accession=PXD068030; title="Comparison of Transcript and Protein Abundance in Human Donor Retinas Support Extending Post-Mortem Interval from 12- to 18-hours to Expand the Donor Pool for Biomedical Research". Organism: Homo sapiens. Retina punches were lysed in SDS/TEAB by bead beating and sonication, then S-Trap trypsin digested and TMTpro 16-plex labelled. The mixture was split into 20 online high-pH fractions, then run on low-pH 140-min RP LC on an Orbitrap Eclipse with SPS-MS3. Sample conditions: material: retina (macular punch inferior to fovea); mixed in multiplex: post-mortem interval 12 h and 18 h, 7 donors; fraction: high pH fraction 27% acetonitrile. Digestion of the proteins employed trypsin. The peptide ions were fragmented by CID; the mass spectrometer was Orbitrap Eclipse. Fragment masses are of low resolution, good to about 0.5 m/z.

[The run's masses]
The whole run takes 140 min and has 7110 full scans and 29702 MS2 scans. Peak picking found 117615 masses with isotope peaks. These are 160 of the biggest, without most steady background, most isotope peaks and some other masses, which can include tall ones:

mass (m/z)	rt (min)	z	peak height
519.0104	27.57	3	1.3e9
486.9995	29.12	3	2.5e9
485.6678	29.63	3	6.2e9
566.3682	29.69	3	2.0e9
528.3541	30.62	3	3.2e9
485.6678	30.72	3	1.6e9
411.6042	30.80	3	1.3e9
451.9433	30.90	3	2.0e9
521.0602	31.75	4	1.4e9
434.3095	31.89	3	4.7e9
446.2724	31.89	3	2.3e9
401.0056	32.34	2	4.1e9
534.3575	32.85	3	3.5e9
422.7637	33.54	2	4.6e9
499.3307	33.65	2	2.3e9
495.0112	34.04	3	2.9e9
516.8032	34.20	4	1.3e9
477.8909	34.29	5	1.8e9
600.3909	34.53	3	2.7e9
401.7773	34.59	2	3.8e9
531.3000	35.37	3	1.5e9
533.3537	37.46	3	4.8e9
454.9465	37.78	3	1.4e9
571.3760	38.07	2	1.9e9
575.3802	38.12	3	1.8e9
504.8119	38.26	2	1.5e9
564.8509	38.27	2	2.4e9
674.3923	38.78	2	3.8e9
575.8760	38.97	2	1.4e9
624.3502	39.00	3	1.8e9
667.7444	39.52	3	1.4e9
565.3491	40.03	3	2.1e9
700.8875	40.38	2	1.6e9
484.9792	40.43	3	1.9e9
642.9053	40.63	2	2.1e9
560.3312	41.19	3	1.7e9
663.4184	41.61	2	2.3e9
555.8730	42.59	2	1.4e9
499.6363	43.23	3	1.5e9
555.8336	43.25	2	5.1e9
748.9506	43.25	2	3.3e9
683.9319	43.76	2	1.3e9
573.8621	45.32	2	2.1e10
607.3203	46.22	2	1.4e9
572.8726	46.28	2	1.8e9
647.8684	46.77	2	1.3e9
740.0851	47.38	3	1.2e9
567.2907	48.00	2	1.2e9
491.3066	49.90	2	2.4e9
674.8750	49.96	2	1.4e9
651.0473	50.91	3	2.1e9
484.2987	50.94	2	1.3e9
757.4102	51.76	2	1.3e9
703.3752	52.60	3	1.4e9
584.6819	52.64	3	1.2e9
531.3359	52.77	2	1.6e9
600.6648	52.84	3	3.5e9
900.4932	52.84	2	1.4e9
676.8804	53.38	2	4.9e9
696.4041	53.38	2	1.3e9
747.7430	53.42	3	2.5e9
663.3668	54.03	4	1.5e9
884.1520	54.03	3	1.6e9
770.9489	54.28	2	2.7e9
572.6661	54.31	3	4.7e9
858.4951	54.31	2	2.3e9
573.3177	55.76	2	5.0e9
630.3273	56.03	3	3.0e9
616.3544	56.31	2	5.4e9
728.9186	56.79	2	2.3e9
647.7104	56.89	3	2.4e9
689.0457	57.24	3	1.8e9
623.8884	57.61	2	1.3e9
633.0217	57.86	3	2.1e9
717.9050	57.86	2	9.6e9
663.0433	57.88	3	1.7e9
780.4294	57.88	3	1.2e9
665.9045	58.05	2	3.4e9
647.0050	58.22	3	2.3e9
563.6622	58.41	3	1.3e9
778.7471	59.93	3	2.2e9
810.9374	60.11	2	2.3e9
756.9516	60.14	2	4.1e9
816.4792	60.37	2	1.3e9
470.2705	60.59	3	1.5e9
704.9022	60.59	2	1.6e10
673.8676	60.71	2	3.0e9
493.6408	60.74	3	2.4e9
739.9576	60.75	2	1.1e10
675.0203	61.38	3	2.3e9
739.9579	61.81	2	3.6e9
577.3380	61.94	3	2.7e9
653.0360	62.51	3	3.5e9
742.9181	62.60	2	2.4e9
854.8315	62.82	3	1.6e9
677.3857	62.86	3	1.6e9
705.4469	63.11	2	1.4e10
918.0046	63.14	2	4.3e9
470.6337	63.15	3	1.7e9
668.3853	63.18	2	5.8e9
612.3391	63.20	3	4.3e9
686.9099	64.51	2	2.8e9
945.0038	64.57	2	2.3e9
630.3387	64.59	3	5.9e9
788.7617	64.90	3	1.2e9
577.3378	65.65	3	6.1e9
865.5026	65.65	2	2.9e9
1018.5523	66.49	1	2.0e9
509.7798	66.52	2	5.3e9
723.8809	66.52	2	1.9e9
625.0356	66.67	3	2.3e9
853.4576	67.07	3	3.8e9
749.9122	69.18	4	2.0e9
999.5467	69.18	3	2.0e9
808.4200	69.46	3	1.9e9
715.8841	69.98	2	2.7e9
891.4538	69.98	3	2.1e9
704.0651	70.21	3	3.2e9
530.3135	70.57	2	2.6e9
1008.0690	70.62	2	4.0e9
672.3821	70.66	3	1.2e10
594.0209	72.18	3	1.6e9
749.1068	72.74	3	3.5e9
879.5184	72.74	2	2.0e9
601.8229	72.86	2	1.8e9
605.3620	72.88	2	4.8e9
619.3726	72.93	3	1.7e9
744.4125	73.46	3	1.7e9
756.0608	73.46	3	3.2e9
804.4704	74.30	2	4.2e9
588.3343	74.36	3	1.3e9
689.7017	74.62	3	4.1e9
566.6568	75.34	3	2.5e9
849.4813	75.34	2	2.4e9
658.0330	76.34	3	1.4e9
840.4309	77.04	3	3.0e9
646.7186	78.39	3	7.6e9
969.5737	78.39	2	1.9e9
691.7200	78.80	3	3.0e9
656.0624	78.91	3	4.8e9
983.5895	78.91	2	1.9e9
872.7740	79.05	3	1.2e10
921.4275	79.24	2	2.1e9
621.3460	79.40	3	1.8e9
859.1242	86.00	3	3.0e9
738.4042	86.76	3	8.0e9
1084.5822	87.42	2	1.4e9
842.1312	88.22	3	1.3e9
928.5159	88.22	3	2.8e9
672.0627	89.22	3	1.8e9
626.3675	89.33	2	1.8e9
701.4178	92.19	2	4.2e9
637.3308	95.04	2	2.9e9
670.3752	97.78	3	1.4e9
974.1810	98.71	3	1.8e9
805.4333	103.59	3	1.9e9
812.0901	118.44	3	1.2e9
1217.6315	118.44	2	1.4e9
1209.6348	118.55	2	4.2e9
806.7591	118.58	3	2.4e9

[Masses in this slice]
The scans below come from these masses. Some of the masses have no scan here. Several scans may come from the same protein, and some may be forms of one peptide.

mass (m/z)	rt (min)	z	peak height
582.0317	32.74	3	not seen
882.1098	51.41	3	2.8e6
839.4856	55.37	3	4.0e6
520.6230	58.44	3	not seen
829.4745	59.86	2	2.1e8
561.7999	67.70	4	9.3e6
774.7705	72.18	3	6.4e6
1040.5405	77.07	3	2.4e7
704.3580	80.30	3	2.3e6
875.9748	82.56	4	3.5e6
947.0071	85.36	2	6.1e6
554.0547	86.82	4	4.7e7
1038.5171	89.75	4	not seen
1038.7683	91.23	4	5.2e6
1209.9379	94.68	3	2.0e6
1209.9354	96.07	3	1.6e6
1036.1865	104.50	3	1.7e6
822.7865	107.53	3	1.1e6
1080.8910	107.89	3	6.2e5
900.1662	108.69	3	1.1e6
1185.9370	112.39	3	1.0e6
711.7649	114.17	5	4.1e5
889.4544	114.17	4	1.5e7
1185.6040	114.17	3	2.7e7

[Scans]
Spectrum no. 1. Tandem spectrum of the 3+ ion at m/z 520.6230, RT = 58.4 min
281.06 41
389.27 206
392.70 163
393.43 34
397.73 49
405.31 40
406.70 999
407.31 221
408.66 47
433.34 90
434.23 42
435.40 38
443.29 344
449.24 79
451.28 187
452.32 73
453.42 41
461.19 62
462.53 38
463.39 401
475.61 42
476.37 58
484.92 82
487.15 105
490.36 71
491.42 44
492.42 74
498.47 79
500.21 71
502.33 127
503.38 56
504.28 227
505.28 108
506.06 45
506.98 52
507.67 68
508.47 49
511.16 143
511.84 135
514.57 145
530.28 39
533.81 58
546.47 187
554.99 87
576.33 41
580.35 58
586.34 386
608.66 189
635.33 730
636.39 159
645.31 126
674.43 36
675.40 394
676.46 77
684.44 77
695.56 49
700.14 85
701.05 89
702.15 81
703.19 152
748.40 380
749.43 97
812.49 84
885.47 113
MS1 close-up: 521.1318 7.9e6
Match: [TMTpro]-QLEHIMDLTR, high
From: Cytoplasmic dynein 1 heavy chain 1 (DYNC1H1, Q14204)
Annotated peaks:
389.27  y3
504.28  y4
635.33  y5
748.40  y6
885.47  y7
443.29  y7²⁺
433.34  b1
546.47  b2
675.40  b3
812.49  b4
406.70  b4²⁺
463.39  b5²⁺
586.34  b7²⁺
405.31  a1
636.39  y5 iso1
676.46  b3 iso1
749.43  y6 iso1

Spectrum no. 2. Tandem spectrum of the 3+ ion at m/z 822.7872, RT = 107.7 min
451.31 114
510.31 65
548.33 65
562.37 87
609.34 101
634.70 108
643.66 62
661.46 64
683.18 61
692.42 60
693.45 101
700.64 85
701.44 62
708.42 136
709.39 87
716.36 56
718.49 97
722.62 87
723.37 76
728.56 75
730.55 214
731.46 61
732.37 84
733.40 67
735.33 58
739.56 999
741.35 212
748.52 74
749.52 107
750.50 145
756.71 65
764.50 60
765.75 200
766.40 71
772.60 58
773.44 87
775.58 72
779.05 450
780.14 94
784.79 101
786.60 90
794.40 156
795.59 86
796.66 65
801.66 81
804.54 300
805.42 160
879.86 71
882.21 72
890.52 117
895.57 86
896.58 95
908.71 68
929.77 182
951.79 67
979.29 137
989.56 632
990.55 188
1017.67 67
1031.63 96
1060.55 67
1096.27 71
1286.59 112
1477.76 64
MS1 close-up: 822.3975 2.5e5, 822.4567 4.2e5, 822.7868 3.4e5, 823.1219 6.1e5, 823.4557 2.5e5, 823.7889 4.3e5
Match: [TMTpro]-LLDDEVPFDSPLLVVYATR, fairly high
From: BLOC-2 complex member HPS5 (HPS5, Q9UPZ3)
Annotated peaks:
510.31  y4
609.34  y5
708.42  y6
1031.63  y9
1477.76  y13
739.56  y13²⁺
890.52  b5
989.56  b6
718.49  b10²⁺
929.77  b14²⁺
979.29  b15²⁺
1060.55  b16²⁺
1096.27  b17²⁺
804.54  y7-NH3
730.55  y13-H2O²⁺
805.42  y7-NH3 iso1
990.55  b6 iso1

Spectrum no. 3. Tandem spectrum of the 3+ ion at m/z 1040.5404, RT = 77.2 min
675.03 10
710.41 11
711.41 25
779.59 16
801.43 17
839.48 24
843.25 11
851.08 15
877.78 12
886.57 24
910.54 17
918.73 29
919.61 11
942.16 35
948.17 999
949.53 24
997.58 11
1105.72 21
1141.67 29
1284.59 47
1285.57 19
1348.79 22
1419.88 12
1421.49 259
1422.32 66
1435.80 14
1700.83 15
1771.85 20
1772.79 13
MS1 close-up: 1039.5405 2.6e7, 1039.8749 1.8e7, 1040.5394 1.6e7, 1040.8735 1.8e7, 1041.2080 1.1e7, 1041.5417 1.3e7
Match: [TMTpro]-GDVMSTAC[Carbamidomethyl]GTPGYVAPEVLAQK[TMTpro]PY, fairly high
From: Calcium/calmodulin-dependent protein kinase type 1D (CAMK1D, Q8IU85)
Annotated peaks:
711.41  y3
839.48  y4
910.54  y5
1348.79  y9
918.73  y14²⁺
1284.59  b10
1700.83  b14
1771.85  b15
886.57  b15²⁺
1421.49  b22²⁺
948.17  b22³⁺
949.53  b7-NH3
1285.57  b10 iso1
1772.79  b15 iso1

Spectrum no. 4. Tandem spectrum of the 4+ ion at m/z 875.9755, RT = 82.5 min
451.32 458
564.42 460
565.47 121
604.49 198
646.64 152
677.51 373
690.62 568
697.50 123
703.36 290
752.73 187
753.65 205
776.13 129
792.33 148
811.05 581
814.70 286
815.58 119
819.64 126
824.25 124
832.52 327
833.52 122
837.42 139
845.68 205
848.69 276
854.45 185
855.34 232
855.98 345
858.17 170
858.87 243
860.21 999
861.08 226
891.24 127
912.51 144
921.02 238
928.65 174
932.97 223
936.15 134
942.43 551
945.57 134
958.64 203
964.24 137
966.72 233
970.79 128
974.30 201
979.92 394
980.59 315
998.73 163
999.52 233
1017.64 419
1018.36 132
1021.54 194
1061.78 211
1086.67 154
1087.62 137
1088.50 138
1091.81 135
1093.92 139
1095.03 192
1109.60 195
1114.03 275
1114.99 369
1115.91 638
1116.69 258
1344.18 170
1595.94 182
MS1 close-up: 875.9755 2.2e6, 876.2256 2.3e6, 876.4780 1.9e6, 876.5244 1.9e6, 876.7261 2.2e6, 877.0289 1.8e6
Match: [TMTpro]-LADIDK[TMTpro]DGM[Oxidation]LDDDEFALANHLIK[TMTpro], high
From: EH domain-containing protein 3 (EHD3, Q9NZN3)
Annotated peaks:
451.32  y1
564.42  y2
677.51  y3
814.70  y4
928.65  y5
845.68  y12²⁺
1061.78  y16²⁺
966.72  y20³⁺
604.49  b3
832.52  b5
690.62  b7²⁺
964.24  b12²⁺
1021.54  b13²⁺
1344.18  b19²⁺
942.43  b20³⁺
979.92  b21³⁺
1017.64  b22³⁺
565.47  y2 iso1
815.58  y4 iso1
833.52  b5 iso1

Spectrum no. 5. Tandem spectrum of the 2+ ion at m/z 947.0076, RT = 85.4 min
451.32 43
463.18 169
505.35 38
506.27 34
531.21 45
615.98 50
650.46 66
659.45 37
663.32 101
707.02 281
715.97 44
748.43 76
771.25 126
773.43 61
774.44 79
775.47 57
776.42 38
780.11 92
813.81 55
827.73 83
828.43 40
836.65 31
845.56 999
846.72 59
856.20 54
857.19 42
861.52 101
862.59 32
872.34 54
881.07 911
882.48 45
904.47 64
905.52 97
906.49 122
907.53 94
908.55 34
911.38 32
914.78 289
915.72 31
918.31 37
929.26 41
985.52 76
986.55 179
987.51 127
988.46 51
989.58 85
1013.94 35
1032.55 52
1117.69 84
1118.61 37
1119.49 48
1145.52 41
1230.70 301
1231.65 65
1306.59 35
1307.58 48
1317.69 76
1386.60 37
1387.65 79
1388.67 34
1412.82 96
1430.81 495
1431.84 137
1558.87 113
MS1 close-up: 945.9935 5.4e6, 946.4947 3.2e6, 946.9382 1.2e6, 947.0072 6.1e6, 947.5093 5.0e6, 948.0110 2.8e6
Match: [TMTpro]-QTDVLQQLSIQMAN, high
From: Cytoplasmic dynein 1 heavy chain 1 (DYNC1H1, Q14204)
Annotated peaks:
463.18  y4
663.32  y6
904.47  y8
1032.55  y9
1145.52  y10
748.43  b4
861.52  b5
989.58  b6
1117.69  b7
1230.70  b8
1317.69  b9
1430.81  b10
1558.87  b11
1412.82  b10-H2O
862.59  b5 iso1
1118.61  b7 iso1
1231.65  b8 iso1
1431.84  b10 iso1

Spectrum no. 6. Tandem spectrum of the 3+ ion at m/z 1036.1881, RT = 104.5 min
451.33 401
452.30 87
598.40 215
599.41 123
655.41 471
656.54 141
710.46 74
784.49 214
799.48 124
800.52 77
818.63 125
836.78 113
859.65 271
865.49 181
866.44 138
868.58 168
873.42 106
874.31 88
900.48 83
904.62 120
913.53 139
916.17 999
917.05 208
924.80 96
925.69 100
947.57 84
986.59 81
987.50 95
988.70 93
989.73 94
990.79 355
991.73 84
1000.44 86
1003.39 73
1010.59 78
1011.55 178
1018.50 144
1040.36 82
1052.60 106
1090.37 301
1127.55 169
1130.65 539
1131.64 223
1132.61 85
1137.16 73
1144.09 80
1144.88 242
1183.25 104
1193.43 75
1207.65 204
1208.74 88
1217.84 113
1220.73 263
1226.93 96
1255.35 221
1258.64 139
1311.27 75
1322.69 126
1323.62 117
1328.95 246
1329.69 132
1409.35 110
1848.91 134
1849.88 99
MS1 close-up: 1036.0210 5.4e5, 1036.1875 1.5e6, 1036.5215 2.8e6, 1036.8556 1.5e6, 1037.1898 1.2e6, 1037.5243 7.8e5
Match: [TMTpro]-FFSLTETPEDYTLMVDEEGFK[TMTpro], high
From: Cytosolic arginine sensor for mTORC1 subunit 1 (CASTOR1, Q8WTX7)
Annotated peaks:
451.33  y1
598.40  y2
655.41  y3
784.49  y4
913.53  y5
1127.55  y7
1258.64  y8
818.63  y11²⁺
799.48  b4
900.48  b5
1130.65  b7
868.58  b12²⁺
1848.91  b13
990.79  b14²⁺
1040.36  b15²⁺
1226.93  b18²⁺
1255.35  b19²⁺
1328.95  b20²⁺
1010.59  y6-H2O
859.65  b12-H2O²⁺
916.17  b13-H2O²⁺
1011.55  b6-H2O or y6-NH3
656.54  y3 iso1
800.52  b4 iso1
1131.64  b7 iso1
1849.88  b13 iso1

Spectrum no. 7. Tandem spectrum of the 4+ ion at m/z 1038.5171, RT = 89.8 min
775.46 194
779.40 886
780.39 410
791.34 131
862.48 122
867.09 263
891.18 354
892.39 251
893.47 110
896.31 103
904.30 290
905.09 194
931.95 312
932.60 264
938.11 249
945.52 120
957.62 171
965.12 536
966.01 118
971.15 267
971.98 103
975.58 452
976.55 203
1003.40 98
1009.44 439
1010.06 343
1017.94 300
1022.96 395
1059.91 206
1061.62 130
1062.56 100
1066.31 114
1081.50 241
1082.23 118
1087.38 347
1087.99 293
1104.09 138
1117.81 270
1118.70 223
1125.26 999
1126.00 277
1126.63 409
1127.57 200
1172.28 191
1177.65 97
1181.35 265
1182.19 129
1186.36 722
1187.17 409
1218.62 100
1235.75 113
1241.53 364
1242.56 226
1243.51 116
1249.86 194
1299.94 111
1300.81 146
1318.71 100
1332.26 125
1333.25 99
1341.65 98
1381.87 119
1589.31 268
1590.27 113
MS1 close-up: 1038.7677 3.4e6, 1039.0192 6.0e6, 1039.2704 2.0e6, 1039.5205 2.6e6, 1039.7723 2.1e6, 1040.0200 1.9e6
Match: [TMTpro]-ELLDSLPMDAYTHGC[Carbamidomethyl]ILHPELTVDSM[Oxidation]IPAYATTR, high
From: Ganglioside-induced differentiation-associated protein 1 (GDAP1, Q8TB36)
Annotated peaks:
779.40  y7
1126.63  y10
1241.53  y11
891.18  y16²⁺
1249.86  y22²⁺
1381.87  y24²⁺
775.46  b4
862.48  b5
975.58  b6
1318.71  b9
1117.81  b17²⁺
1186.36  b18²⁺
1009.44  b24³⁺
1087.38  b26³⁺
1125.26  b27³⁺
957.62  b6-H2O
780.39  y7 iso1
976.55  b6 iso1
1127.57  y10 iso1
1242.56  y11 iso1

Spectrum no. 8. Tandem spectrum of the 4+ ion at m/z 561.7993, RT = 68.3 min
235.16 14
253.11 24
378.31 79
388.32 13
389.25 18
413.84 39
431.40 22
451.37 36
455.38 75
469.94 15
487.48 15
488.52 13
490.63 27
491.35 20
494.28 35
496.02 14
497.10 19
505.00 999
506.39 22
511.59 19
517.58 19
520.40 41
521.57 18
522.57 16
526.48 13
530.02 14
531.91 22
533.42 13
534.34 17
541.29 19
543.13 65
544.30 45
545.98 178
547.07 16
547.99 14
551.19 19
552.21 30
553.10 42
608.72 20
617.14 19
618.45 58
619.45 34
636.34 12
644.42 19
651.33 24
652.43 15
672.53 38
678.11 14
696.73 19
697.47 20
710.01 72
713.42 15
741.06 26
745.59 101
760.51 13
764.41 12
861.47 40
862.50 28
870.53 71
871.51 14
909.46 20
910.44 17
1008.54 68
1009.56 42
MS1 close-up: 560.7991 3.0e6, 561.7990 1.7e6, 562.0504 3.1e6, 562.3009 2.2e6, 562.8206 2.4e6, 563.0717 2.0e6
Match: [TMTpro]-ALEHAFQLEHIM[Oxidation]DLTR, high
From: Cytoplasmic dynein 1 heavy chain 1 (DYNC1H1, Q14204)
Annotated peaks:
651.33  y5
451.37  y7²⁺
710.01  y11²⁺
745.59  y12²⁺
618.45  b3
378.31  b4²⁺
413.84  b5²⁺
672.53  b9²⁺
741.06  b10²⁺

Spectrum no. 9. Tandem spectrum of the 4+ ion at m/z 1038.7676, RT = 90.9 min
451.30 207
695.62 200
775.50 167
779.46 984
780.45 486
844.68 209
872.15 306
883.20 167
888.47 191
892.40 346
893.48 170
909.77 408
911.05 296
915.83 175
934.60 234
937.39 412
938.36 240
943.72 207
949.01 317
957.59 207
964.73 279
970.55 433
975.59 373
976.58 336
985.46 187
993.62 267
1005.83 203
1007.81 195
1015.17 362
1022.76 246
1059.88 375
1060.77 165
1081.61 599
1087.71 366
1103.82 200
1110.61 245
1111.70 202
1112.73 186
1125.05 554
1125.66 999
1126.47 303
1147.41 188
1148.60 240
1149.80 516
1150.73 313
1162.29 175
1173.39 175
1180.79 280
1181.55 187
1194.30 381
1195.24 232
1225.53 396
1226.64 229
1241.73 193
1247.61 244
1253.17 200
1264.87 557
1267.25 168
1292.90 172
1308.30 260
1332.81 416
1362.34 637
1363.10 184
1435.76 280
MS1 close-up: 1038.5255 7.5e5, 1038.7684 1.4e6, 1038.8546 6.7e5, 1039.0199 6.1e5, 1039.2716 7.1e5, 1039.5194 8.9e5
Match: [TMTpro]-ELLDSLPM[Oxidation]DAYTHGC[Carbamidomethyl]ILHPELTVDSMIPAYATTR selected as M+1, medium; alternatively [TMTpro]-ELLDSLP[Oxidation]MDAYTHGC[Carbamidomethyl]ILHPELTVDSMIPAYATTR selected as M+1, very low
From: Ganglioside-induced differentiation-associated protein 1 (GDAP1, Q8TB36)
Annotated peaks, assuming the first:
779.46  y7
892.40  y8
1110.61  y10
1225.53  y11
883.20  y16²⁺
1173.39  y21²⁺
1241.73  y22²⁺
1059.88  y28³⁺
775.50  b4
975.59  b6
1125.66  b17²⁺
1194.30  b18²⁺
872.15  b20³⁺
909.77  b21³⁺
957.59  b6-H2O
780.45  y7 iso1
893.48  y8 iso1
1111.70  y10 iso1
1226.64  y11 iso1

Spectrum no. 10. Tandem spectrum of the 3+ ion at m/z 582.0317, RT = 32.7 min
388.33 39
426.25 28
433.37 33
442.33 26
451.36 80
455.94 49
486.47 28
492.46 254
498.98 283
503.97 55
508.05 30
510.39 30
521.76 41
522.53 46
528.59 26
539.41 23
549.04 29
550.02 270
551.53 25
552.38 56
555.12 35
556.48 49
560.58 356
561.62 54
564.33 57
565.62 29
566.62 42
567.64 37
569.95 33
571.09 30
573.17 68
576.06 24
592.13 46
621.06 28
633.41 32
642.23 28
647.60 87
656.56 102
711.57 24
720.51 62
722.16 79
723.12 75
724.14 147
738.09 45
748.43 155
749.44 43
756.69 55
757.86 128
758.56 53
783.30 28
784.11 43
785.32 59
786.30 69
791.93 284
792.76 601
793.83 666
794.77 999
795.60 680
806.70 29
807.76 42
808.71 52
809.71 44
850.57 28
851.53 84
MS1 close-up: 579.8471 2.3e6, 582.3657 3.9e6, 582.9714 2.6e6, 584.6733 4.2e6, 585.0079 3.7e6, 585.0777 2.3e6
Match: [TMTpro]-QAEDIK[TMTpro]K[TMTpro], fairly high
From: Calcium/calmodulin-dependent protein kinase type 1D (CAMK1D, Q8IU85) (or a close relative)
Annotated peaks:
451.36  y1
498.98  y3²⁺
656.56  y6²⁺
633.41  b3
748.43  b4
647.60  b6²⁺ or y6-H2O²⁺
749.44  b4 iso1

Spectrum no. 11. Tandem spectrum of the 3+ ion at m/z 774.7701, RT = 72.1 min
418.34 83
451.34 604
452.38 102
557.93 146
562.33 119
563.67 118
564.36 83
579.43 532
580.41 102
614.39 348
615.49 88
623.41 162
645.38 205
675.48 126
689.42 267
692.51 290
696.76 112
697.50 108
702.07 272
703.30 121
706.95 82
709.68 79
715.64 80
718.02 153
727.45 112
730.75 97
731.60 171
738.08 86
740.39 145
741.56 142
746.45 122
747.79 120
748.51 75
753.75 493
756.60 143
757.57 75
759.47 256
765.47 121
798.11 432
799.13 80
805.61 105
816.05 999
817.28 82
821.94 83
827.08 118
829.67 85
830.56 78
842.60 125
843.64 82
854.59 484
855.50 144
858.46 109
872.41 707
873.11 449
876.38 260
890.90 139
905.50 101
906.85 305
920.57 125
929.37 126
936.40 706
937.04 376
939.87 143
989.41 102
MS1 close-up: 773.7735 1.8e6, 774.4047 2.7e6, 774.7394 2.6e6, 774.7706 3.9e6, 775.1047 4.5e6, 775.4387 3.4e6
Match: [TMTpro]-VHGGDGAEVYIDLLQK[TMTpro], high
From: Gamma-tubulin complex component 2 (TUBGCP2, Q9BSJ2)
Annotated peaks:
451.34  y1
579.43  y2
692.51  y3
805.61  y4
920.57  y5
748.51  y10²⁺
645.38  b10²⁺
702.07  b11²⁺
759.47  b12²⁺
816.05  b13²⁺
872.41  b14²⁺
936.40  b15²⁺
452.38  y1 iso1

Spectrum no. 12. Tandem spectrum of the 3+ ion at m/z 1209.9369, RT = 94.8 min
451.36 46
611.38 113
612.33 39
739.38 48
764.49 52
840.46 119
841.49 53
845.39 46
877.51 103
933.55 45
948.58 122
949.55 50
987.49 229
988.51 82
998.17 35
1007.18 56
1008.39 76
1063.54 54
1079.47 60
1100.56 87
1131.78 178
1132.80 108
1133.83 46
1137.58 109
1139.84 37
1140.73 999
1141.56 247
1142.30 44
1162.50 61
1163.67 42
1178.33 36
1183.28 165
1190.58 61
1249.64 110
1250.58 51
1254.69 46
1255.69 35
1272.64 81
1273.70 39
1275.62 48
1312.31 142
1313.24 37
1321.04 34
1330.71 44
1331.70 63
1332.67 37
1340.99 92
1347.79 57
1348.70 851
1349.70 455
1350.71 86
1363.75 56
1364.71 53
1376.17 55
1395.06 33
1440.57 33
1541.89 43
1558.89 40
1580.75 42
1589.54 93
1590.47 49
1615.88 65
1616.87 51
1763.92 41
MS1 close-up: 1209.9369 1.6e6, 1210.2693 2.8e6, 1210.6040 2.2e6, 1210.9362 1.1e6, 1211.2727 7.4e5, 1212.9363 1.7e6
Match: [TMTpro]-MNTLLAN[Deamidated]GEVPGLFEGDEYATLM[Oxidation]TQC[Carbamidomethyl]K[TMTpro], fairly high
From: Cytoplasmic dynein 1 heavy chain 1 (DYNC1H1, Q14204)
Annotated peaks:
451.36  y1
611.38  y2
739.38  y3
840.46  y4
987.49  y5
1100.56  y6
1272.64  y8
933.55  y13²⁺
1007.18  y14²⁺
1140.73  y17²⁺
1340.99  y21²⁺
1376.17  y22²⁺
764.49  b4
877.51  b5
948.58  b6
1249.64  b9
1348.70  b10
1615.88  b13
1589.54  b26²⁺
1131.78  y17-H2O²⁺
1330.71  b10-H2O
1312.31  b22-H2O²⁺
612.33  y2 iso1
841.49  y4 iso1
949.55  b6 iso1
988.51  y5 iso1
1250.58  b9 iso1
1273.70  y8 iso1
1349.70  b10 iso1
1616.87  b13 iso1

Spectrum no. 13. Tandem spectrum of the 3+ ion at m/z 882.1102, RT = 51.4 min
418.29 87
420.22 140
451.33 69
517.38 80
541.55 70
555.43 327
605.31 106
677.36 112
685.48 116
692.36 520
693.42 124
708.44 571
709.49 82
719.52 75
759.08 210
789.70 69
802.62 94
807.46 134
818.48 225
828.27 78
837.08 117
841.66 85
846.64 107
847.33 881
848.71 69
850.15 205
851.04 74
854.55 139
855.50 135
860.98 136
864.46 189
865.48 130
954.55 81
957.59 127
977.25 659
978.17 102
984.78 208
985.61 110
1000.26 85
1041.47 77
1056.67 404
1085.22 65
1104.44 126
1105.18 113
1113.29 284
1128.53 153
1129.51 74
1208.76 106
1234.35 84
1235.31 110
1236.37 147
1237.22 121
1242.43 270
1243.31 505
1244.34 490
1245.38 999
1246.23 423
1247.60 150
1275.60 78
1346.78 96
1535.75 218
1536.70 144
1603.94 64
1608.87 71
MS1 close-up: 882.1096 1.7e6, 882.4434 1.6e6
Match: [TMTpro]-DQEK[TMTpro]PYFSSFDSGASTNR, high
From: Nucleoporin NUP42 (NUP42, O15504)
Annotated peaks:
605.31  y6
692.36  y7
807.46  y8
954.55  y9
1041.47  y10
1128.53  y11
1275.60  y12
1535.75  y14
984.78  y15²⁺
1113.29  y17²⁺
420.22  b1
677.36  b3
555.43  b4²⁺
685.48  b6²⁺
759.08  b7²⁺
1603.94  b8
802.62  b8²⁺
977.25  b11²⁺
837.08  b9-H2O²⁺
693.42  y7 iso1
1129.51  y11 iso1
1536.70  y14 iso1

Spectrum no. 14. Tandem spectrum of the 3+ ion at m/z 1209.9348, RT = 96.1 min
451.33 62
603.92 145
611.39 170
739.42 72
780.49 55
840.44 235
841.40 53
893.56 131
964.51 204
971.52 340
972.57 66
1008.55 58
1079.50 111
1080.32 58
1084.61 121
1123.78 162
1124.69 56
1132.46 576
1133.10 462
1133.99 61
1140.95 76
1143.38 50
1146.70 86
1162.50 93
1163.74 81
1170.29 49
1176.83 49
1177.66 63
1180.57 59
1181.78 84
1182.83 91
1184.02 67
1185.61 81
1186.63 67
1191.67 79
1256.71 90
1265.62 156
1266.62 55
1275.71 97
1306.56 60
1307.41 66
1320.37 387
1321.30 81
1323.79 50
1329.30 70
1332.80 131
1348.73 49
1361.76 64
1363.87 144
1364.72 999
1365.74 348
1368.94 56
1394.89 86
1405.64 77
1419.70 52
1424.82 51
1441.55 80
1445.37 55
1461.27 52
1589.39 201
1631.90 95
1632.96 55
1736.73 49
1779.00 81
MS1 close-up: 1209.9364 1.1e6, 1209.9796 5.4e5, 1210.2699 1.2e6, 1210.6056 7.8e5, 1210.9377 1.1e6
The same precursor as scan 12. A modification may sit on another residue here, which would move the fragments between the two sites. Recurring here: scan 12's y1, y2, y3 and y4.
Match: [TMTpro]-M[Oxidation]NTLLAN[Deamidated]GEVPGLFEGDEYATLMTQC[Carbamidomethyl]K[TMTpro], fairly high
From: Cytoplasmic dynein 1 heavy chain 1 (DYNC1H1, Q14204)
Annotated peaks:
451.33  y1
611.39  y2
739.42  y3
840.44  y4
971.52  y5
1084.61  y6
1185.61  y7
1256.71  y8
1419.70  y9
1132.46  y17²⁺
1332.80  y21²⁺
1424.82  y23²⁺
780.49  b4
893.56  b5
964.51  b6
1079.50  b7
1265.62  b9
1364.72  b10
1631.90  b13
1779.00  b14
1329.30  b22²⁺
1394.89  b23²⁺
1445.37  b24²⁺
1123.78  y17-H2O²⁺
1323.79  y21-H2O²⁺
1177.66  b19-H2O²⁺
1320.37  b22-H2O²⁺
841.40  y4 iso1
972.57  y5 iso1
1080.32  b7 iso1
1266.62  b9 iso1
1365.74  b10 iso1
1632.96  b13 iso1

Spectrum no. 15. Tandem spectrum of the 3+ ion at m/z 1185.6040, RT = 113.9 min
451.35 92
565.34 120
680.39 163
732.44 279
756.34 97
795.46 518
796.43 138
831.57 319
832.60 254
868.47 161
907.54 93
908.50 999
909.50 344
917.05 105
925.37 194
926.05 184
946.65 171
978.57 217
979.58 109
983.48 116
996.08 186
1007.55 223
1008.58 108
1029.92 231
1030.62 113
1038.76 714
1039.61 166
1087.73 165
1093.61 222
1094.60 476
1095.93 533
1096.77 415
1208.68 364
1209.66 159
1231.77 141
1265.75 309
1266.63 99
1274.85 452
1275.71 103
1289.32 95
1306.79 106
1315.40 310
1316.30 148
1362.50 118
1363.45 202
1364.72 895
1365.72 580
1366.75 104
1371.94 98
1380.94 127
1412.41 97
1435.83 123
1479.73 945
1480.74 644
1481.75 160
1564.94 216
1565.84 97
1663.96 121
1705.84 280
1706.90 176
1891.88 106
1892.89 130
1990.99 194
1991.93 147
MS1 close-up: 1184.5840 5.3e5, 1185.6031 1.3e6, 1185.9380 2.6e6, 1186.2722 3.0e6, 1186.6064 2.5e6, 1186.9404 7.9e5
Match: [TMTpro]-QWIVFDGDVDPEWVENLNSVLDDNK[TMTpro], high
From: Cytoplasmic dynein 1 heavy chain 1 (DYNC1H1, Q14204)
Annotated peaks:
451.35  y1
565.34  y2
680.39  y3
795.46  y4
908.50  y5
1007.55  y6
1094.60  y7
1208.68  y8
1435.83  y10
1564.94  y11
1663.96  y12
925.37  y13²⁺
1038.76  y15²⁺
1095.93  y16²⁺
1231.77  y19²⁺
1289.32  y20²⁺
1362.50  y21²⁺
1412.41  y22²⁺
732.44  b3
831.57  b4
978.57  b5
1093.61  b6
1364.72  b9
1479.73  b10
1705.84  b12
1891.88  b13
946.65  b13²⁺
1990.99  b14
996.08  b14²⁺
1274.85  b19²⁺
1380.94  b21²⁺
1315.40  b20-H2O²⁺
1371.94  b21-H2O²⁺
1265.75  b8 or b19-H2O²⁺
796.43  y4 iso1
909.50  y5 iso1
979.58  b5 iso1
1008.58  y6 iso1
1209.66  y8 iso1
1365.72  b9 iso1
1480.74  b10 iso1
1565.84  y11 iso1
1706.90  b12 iso1
1892.89  b13 iso1
1991.93  b14 iso1

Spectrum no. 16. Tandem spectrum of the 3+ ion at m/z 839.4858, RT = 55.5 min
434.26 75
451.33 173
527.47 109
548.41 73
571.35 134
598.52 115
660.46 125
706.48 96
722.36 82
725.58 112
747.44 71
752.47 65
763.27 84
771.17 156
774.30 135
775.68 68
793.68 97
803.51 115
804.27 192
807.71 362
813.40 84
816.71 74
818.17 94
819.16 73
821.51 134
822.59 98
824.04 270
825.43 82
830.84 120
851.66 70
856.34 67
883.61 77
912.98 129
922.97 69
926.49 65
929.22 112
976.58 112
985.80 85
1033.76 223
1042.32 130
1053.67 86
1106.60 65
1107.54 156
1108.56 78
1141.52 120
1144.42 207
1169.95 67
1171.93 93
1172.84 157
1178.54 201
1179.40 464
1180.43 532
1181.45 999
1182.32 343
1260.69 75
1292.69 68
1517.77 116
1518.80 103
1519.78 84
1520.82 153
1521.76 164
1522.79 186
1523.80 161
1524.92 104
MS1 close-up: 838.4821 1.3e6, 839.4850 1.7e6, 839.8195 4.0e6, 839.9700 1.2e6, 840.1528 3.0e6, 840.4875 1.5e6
Match: [TMTpro]-ELLSNDESEAAGLK[TMTpro]K[TMTpro], high
From: PH and SEC7 domain-containing protein 3 (PSD3, Q9NYI0)
Annotated peaks:
451.33  y1
883.61  y2
1053.67  y4
527.47  y4²⁺
598.52  y6²⁺
706.48  y8²⁺
771.17  y9²⁺
929.22  y12²⁺
985.80  y13²⁺
1042.32  y14²⁺
434.26  b1
660.46  b3
747.44  b4
976.58  b6
1520.82  b12
1033.76  b14²⁺
1521.76  b12 iso1

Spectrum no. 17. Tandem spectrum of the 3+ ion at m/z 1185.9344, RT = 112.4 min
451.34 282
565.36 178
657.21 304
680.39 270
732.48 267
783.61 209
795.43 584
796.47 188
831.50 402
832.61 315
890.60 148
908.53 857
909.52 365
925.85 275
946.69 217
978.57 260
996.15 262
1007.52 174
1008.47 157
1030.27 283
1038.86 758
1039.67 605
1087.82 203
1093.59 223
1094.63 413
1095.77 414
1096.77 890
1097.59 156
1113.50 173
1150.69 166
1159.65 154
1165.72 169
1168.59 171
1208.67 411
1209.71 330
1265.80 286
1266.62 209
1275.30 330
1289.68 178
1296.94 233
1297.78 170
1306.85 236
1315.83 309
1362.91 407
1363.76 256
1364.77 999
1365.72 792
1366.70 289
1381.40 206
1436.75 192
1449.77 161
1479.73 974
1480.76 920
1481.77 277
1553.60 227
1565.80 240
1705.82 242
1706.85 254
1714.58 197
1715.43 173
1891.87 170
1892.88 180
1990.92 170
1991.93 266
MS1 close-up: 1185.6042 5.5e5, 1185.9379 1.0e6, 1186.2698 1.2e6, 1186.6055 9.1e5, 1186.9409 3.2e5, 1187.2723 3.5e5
Compared with scan 15, this peptide measures about 0.99 Da heavier. The peaks in common include that scan's y5, y6, y7, y8, y13²⁺, y15²⁺, y20²⁺ and y21²⁺.
Match: [TMTpro]-QWIVFDGDVDPEWVEN[Deamidated]LNSVLDDNK[TMTpro], medium; alternatively [TMTpro]-QWIVFDGDVDPEWVENLN[Deamidated]SVLDDNK[TMTpro], very low
From: Cytoplasmic dynein 1 heavy chain 1 (DYNC1H1, Q14204)
Annotated peaks, assuming the first:
451.34  y1
565.36  y2
680.39  y3
795.43  y4
908.53  y5
1007.52  y6
1094.63  y7
1208.67  y8
1436.75  y10
1565.80  y11
783.61  y11²⁺
925.85  y13²⁺
1038.86  y15²⁺
1096.77  y16²⁺
1289.68  y20²⁺
1362.91  y21²⁺
732.48  b3
831.50  b4
978.57  b5
1093.59  b6
1150.69  b7
1265.80  b8
1364.77  b9
1479.73  b10
1705.82  b12
1891.87  b13
946.69  b13²⁺
1990.92  b14
996.15  b14²⁺
1275.30  b19²⁺
1381.40  b21²⁺
890.60  y5-H2O
1030.27  y15-H2O²⁺
1165.72  b17-H2O²⁺
1315.83  b20-H2O²⁺
1553.60  b24²⁺ or y24-H2O²⁺
796.47  y4 iso1
909.52  y5 iso1
1209.71  y8 iso1
1266.62  b8 iso1
1365.72  b9 iso1
1480.76  b10 iso1
1706.85  b12 iso1
1892.88  b13 iso1

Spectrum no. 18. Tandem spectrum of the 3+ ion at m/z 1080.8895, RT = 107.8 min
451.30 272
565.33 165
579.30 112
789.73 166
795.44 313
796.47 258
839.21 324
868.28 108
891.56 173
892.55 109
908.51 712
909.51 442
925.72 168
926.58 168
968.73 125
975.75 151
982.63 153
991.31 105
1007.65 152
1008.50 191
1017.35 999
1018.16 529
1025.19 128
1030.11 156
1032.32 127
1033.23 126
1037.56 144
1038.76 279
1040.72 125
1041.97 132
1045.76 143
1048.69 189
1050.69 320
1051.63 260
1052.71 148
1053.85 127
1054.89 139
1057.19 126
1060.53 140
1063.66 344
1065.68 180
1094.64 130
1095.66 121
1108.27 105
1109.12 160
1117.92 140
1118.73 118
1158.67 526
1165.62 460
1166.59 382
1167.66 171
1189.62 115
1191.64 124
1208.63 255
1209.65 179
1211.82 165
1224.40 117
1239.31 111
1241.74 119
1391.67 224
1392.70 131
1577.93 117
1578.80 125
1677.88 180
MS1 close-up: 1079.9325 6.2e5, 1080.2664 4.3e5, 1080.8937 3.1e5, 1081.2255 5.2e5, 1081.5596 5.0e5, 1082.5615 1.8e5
Relative to scan 15, the neutral mass is about 314.14 Da lighter. Shared peaks include scan 15's y2, y4, y5, y6, y7, y8, y13²⁺ and y15²⁺. Moved by the same mass, divided by the ion's charge: that scan's b9 to 1050.69 (b7 here), b10 to 1165.62 (b8 here), b12 to 1391.67 (b10 here), b13 to 1577.93 (b11 here), b13²⁺ to 789.73 (b11²⁺ here).
Match: [TMTpro]-IVFDGDVDPEWVENLNSVLDDNK[TMTpro], high
From: Cytoplasmic dynein 1 heavy chain 1 (DYNC1H1, Q14204)
Annotated peaks:
451.30  y1
565.33  y2
795.44  y4
908.51  y5
1007.65  y6
1094.64  y7
1208.63  y8
925.72  y13²⁺
1038.76  y15²⁺
1050.69  b7
1165.62  b8
1391.67  b10
1577.93  b11
789.73  b11²⁺
839.21  b12²⁺
1017.35  b15²⁺
1191.64  y8-NH3
909.51  y5 iso1
1051.63  b7 iso1
1166.59  b8 iso1
1209.65  y8 iso1
1392.70  b10 iso1
1578.80  b11 iso1

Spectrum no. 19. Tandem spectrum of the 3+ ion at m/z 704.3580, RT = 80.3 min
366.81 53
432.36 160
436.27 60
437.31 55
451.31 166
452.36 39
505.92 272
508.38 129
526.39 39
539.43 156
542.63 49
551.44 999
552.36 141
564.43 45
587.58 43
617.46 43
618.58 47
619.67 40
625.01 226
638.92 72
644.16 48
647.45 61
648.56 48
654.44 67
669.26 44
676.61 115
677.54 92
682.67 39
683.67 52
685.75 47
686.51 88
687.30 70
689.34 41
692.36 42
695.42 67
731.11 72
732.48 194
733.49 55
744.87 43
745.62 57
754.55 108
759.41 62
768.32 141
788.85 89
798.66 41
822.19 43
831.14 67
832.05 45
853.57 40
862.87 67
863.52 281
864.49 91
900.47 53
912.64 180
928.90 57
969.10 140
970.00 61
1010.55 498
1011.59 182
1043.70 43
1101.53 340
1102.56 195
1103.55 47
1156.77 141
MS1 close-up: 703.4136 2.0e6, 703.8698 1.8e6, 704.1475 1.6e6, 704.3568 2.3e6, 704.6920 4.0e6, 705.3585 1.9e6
Match: [TMTpro]-AIQDMFPNMDQEVIR, fairly high
From: Toll-interacting protein (TOLLIP, Q9H0E2)
Annotated peaks:
759.41  y6
1101.53  y9
551.44  y9²⁺
625.01  y10²⁺
617.46  b3
732.48  b4
863.52  b5
432.36  b5²⁺
1010.55  b6
505.92  b6²⁺
912.64  b13²⁺
969.10  b14²⁺
733.49  b4 iso1
864.49  b5 iso1
1011.59  b6 iso1
1102.56  y9 iso1

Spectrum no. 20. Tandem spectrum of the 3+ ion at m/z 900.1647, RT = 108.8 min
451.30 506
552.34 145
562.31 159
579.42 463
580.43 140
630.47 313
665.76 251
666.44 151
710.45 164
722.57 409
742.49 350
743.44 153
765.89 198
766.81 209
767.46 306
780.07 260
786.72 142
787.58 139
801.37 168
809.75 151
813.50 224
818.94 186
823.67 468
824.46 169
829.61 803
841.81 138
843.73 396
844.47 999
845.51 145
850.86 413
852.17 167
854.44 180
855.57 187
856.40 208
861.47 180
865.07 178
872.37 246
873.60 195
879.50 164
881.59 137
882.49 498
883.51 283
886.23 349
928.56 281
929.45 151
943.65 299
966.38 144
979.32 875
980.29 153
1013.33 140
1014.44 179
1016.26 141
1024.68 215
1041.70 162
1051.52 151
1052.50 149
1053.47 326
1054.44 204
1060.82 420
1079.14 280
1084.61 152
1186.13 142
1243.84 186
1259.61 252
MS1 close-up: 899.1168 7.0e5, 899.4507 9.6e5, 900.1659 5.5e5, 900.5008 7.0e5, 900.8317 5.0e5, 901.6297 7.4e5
Match: [TMTpro]-ELEENLNIAIDVIDAYQK[TMTpro], fairly high
From: Ataxin-10 (ATXN10, Q9UBB4)
Annotated peaks:
451.30  y1
579.42  y2
742.49  y3
813.50  y4
928.56  y5
1041.70  y6
722.57  b10²⁺
780.07  b11²⁺
829.61  b12²⁺
886.23  b13²⁺
943.65  b14²⁺
979.32  b15²⁺
1060.82  b16²⁺
580.43  y2 iso1
743.44  y3 iso1
929.45  y5 iso1

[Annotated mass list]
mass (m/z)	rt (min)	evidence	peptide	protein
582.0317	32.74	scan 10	[TMTpro]-QAEDIK[TMTpro]K[TMTpro]	CAMK1D (or a close relative)
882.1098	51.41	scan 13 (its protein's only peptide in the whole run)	[TMTpro]-DQEK[TMTpro]PYFSSFDSGASTNR	NUP42 (rests on one peptide)
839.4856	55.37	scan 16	[TMTpro]-ELLSNDESEAAGLK[TMTpro]K[TMTpro]	PSD3
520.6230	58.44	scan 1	[TMTpro]-QLEHIMDLTR	DYNC1H1
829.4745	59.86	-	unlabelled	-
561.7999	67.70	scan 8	[TMTpro]-ALEHAFQLEHIM[Oxidation]DLTR	DYNC1H1
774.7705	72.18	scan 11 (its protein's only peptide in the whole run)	[TMTpro]-VHGGDGAEVYIDLLQK[TMTpro]	TUBGCP2 (rests on one peptide)
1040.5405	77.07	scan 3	[TMTpro]-GDVMSTAC[Carbamidomethyl]GTPGYVAPEVLAQK[TMTpro]PY	CAMK1D
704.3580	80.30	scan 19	[TMTpro]-AIQDMFPNMDQEVIR	TOLLIP
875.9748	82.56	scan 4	[TMTpro]-LADIDK[TMTpro]DGM[Oxidation]LDDDEFALANHLIK[TMTpro]	EHD3
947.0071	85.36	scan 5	[TMTpro]-QTDVLQQLSIQMAN	DYNC1H1
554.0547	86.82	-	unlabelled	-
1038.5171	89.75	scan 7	[TMTpro]-ELLDSLPMDAYTHGC[Carbamidomethyl]ILHPELTVDSM[Oxidation]IPAYATTR	GDAP1
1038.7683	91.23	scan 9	[TMTpro]-ELLDSLPM[Oxidation]DAYTHGC[Carbamidomethyl]ILHPELTVDSMIPAYATTR selected as M+1 (site uncertain)	GDAP1
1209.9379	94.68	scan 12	[TMTpro]-MNTLLAN[Deamidated]GEVPGLFEGDEYATLM[Oxidation]TQC[Carbamidomethyl]K[TMTpro]	DYNC1H1
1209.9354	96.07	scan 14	[TMTpro]-M[Oxidation]NTLLAN[Deamidated]GEVPGLFEGDEYATLMTQC[Carbamidomethyl]K[TMTpro]	DYNC1H1
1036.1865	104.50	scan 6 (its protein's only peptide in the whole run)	[TMTpro]-FFSLTETPEDYTLMVDEEGFK[TMTpro]	CASTOR1 (rests on one peptide)
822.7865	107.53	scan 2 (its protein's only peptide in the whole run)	[TMTpro]-LLDDEVPFDSPLLVVYATR	HPS5 (rests on one peptide)
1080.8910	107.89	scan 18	[TMTpro]-IVFDGDVDPEWVENLNSVLDDNK[TMTpro]	DYNC1H1
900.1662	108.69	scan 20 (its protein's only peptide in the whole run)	[TMTpro]-ELEENLNIAIDVIDAYQK[TMTpro]	ATXN10 (rests on one peptide)
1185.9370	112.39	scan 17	[TMTpro]-QWIVFDGDVDPEWVEN[Deamidated]LNSVLDDNK[TMTpro] (site uncertain)	DYNC1H1
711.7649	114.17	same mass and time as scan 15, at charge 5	[TMTpro]-QWIVFDGDVDPEWVENLNSVLDDNK[TMTpro]	DYNC1H1
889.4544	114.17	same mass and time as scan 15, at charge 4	[TMTpro]-QWIVFDGDVDPEWVENLNSVLDDNK[TMTpro]	DYNC1H1
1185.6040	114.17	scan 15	[TMTpro]-QWIVFDGDVDPEWVENLNSVLDDNK[TMTpro]	DYNC1H1

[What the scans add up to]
- Scans 1, 5, 8, 12, 14, 15, 17 and 18: 6 peptides of Cytoplasmic dynein 1 heavy chain 1 (DYNC1H1, Q14204). These scans cover residues 1850-1863, 2299-2323, 2436-2451 and 3008-3034 of its 4646 residues.
- Scans 3 and 10: 2 peptides of Calcium/calmodulin-dependent protein kinase type 1D (CAMK1D, Q8IU85). These scans cover residues 15-21 and 175-198 of its 385 residues. 1 of the peptides could also come from a close relative.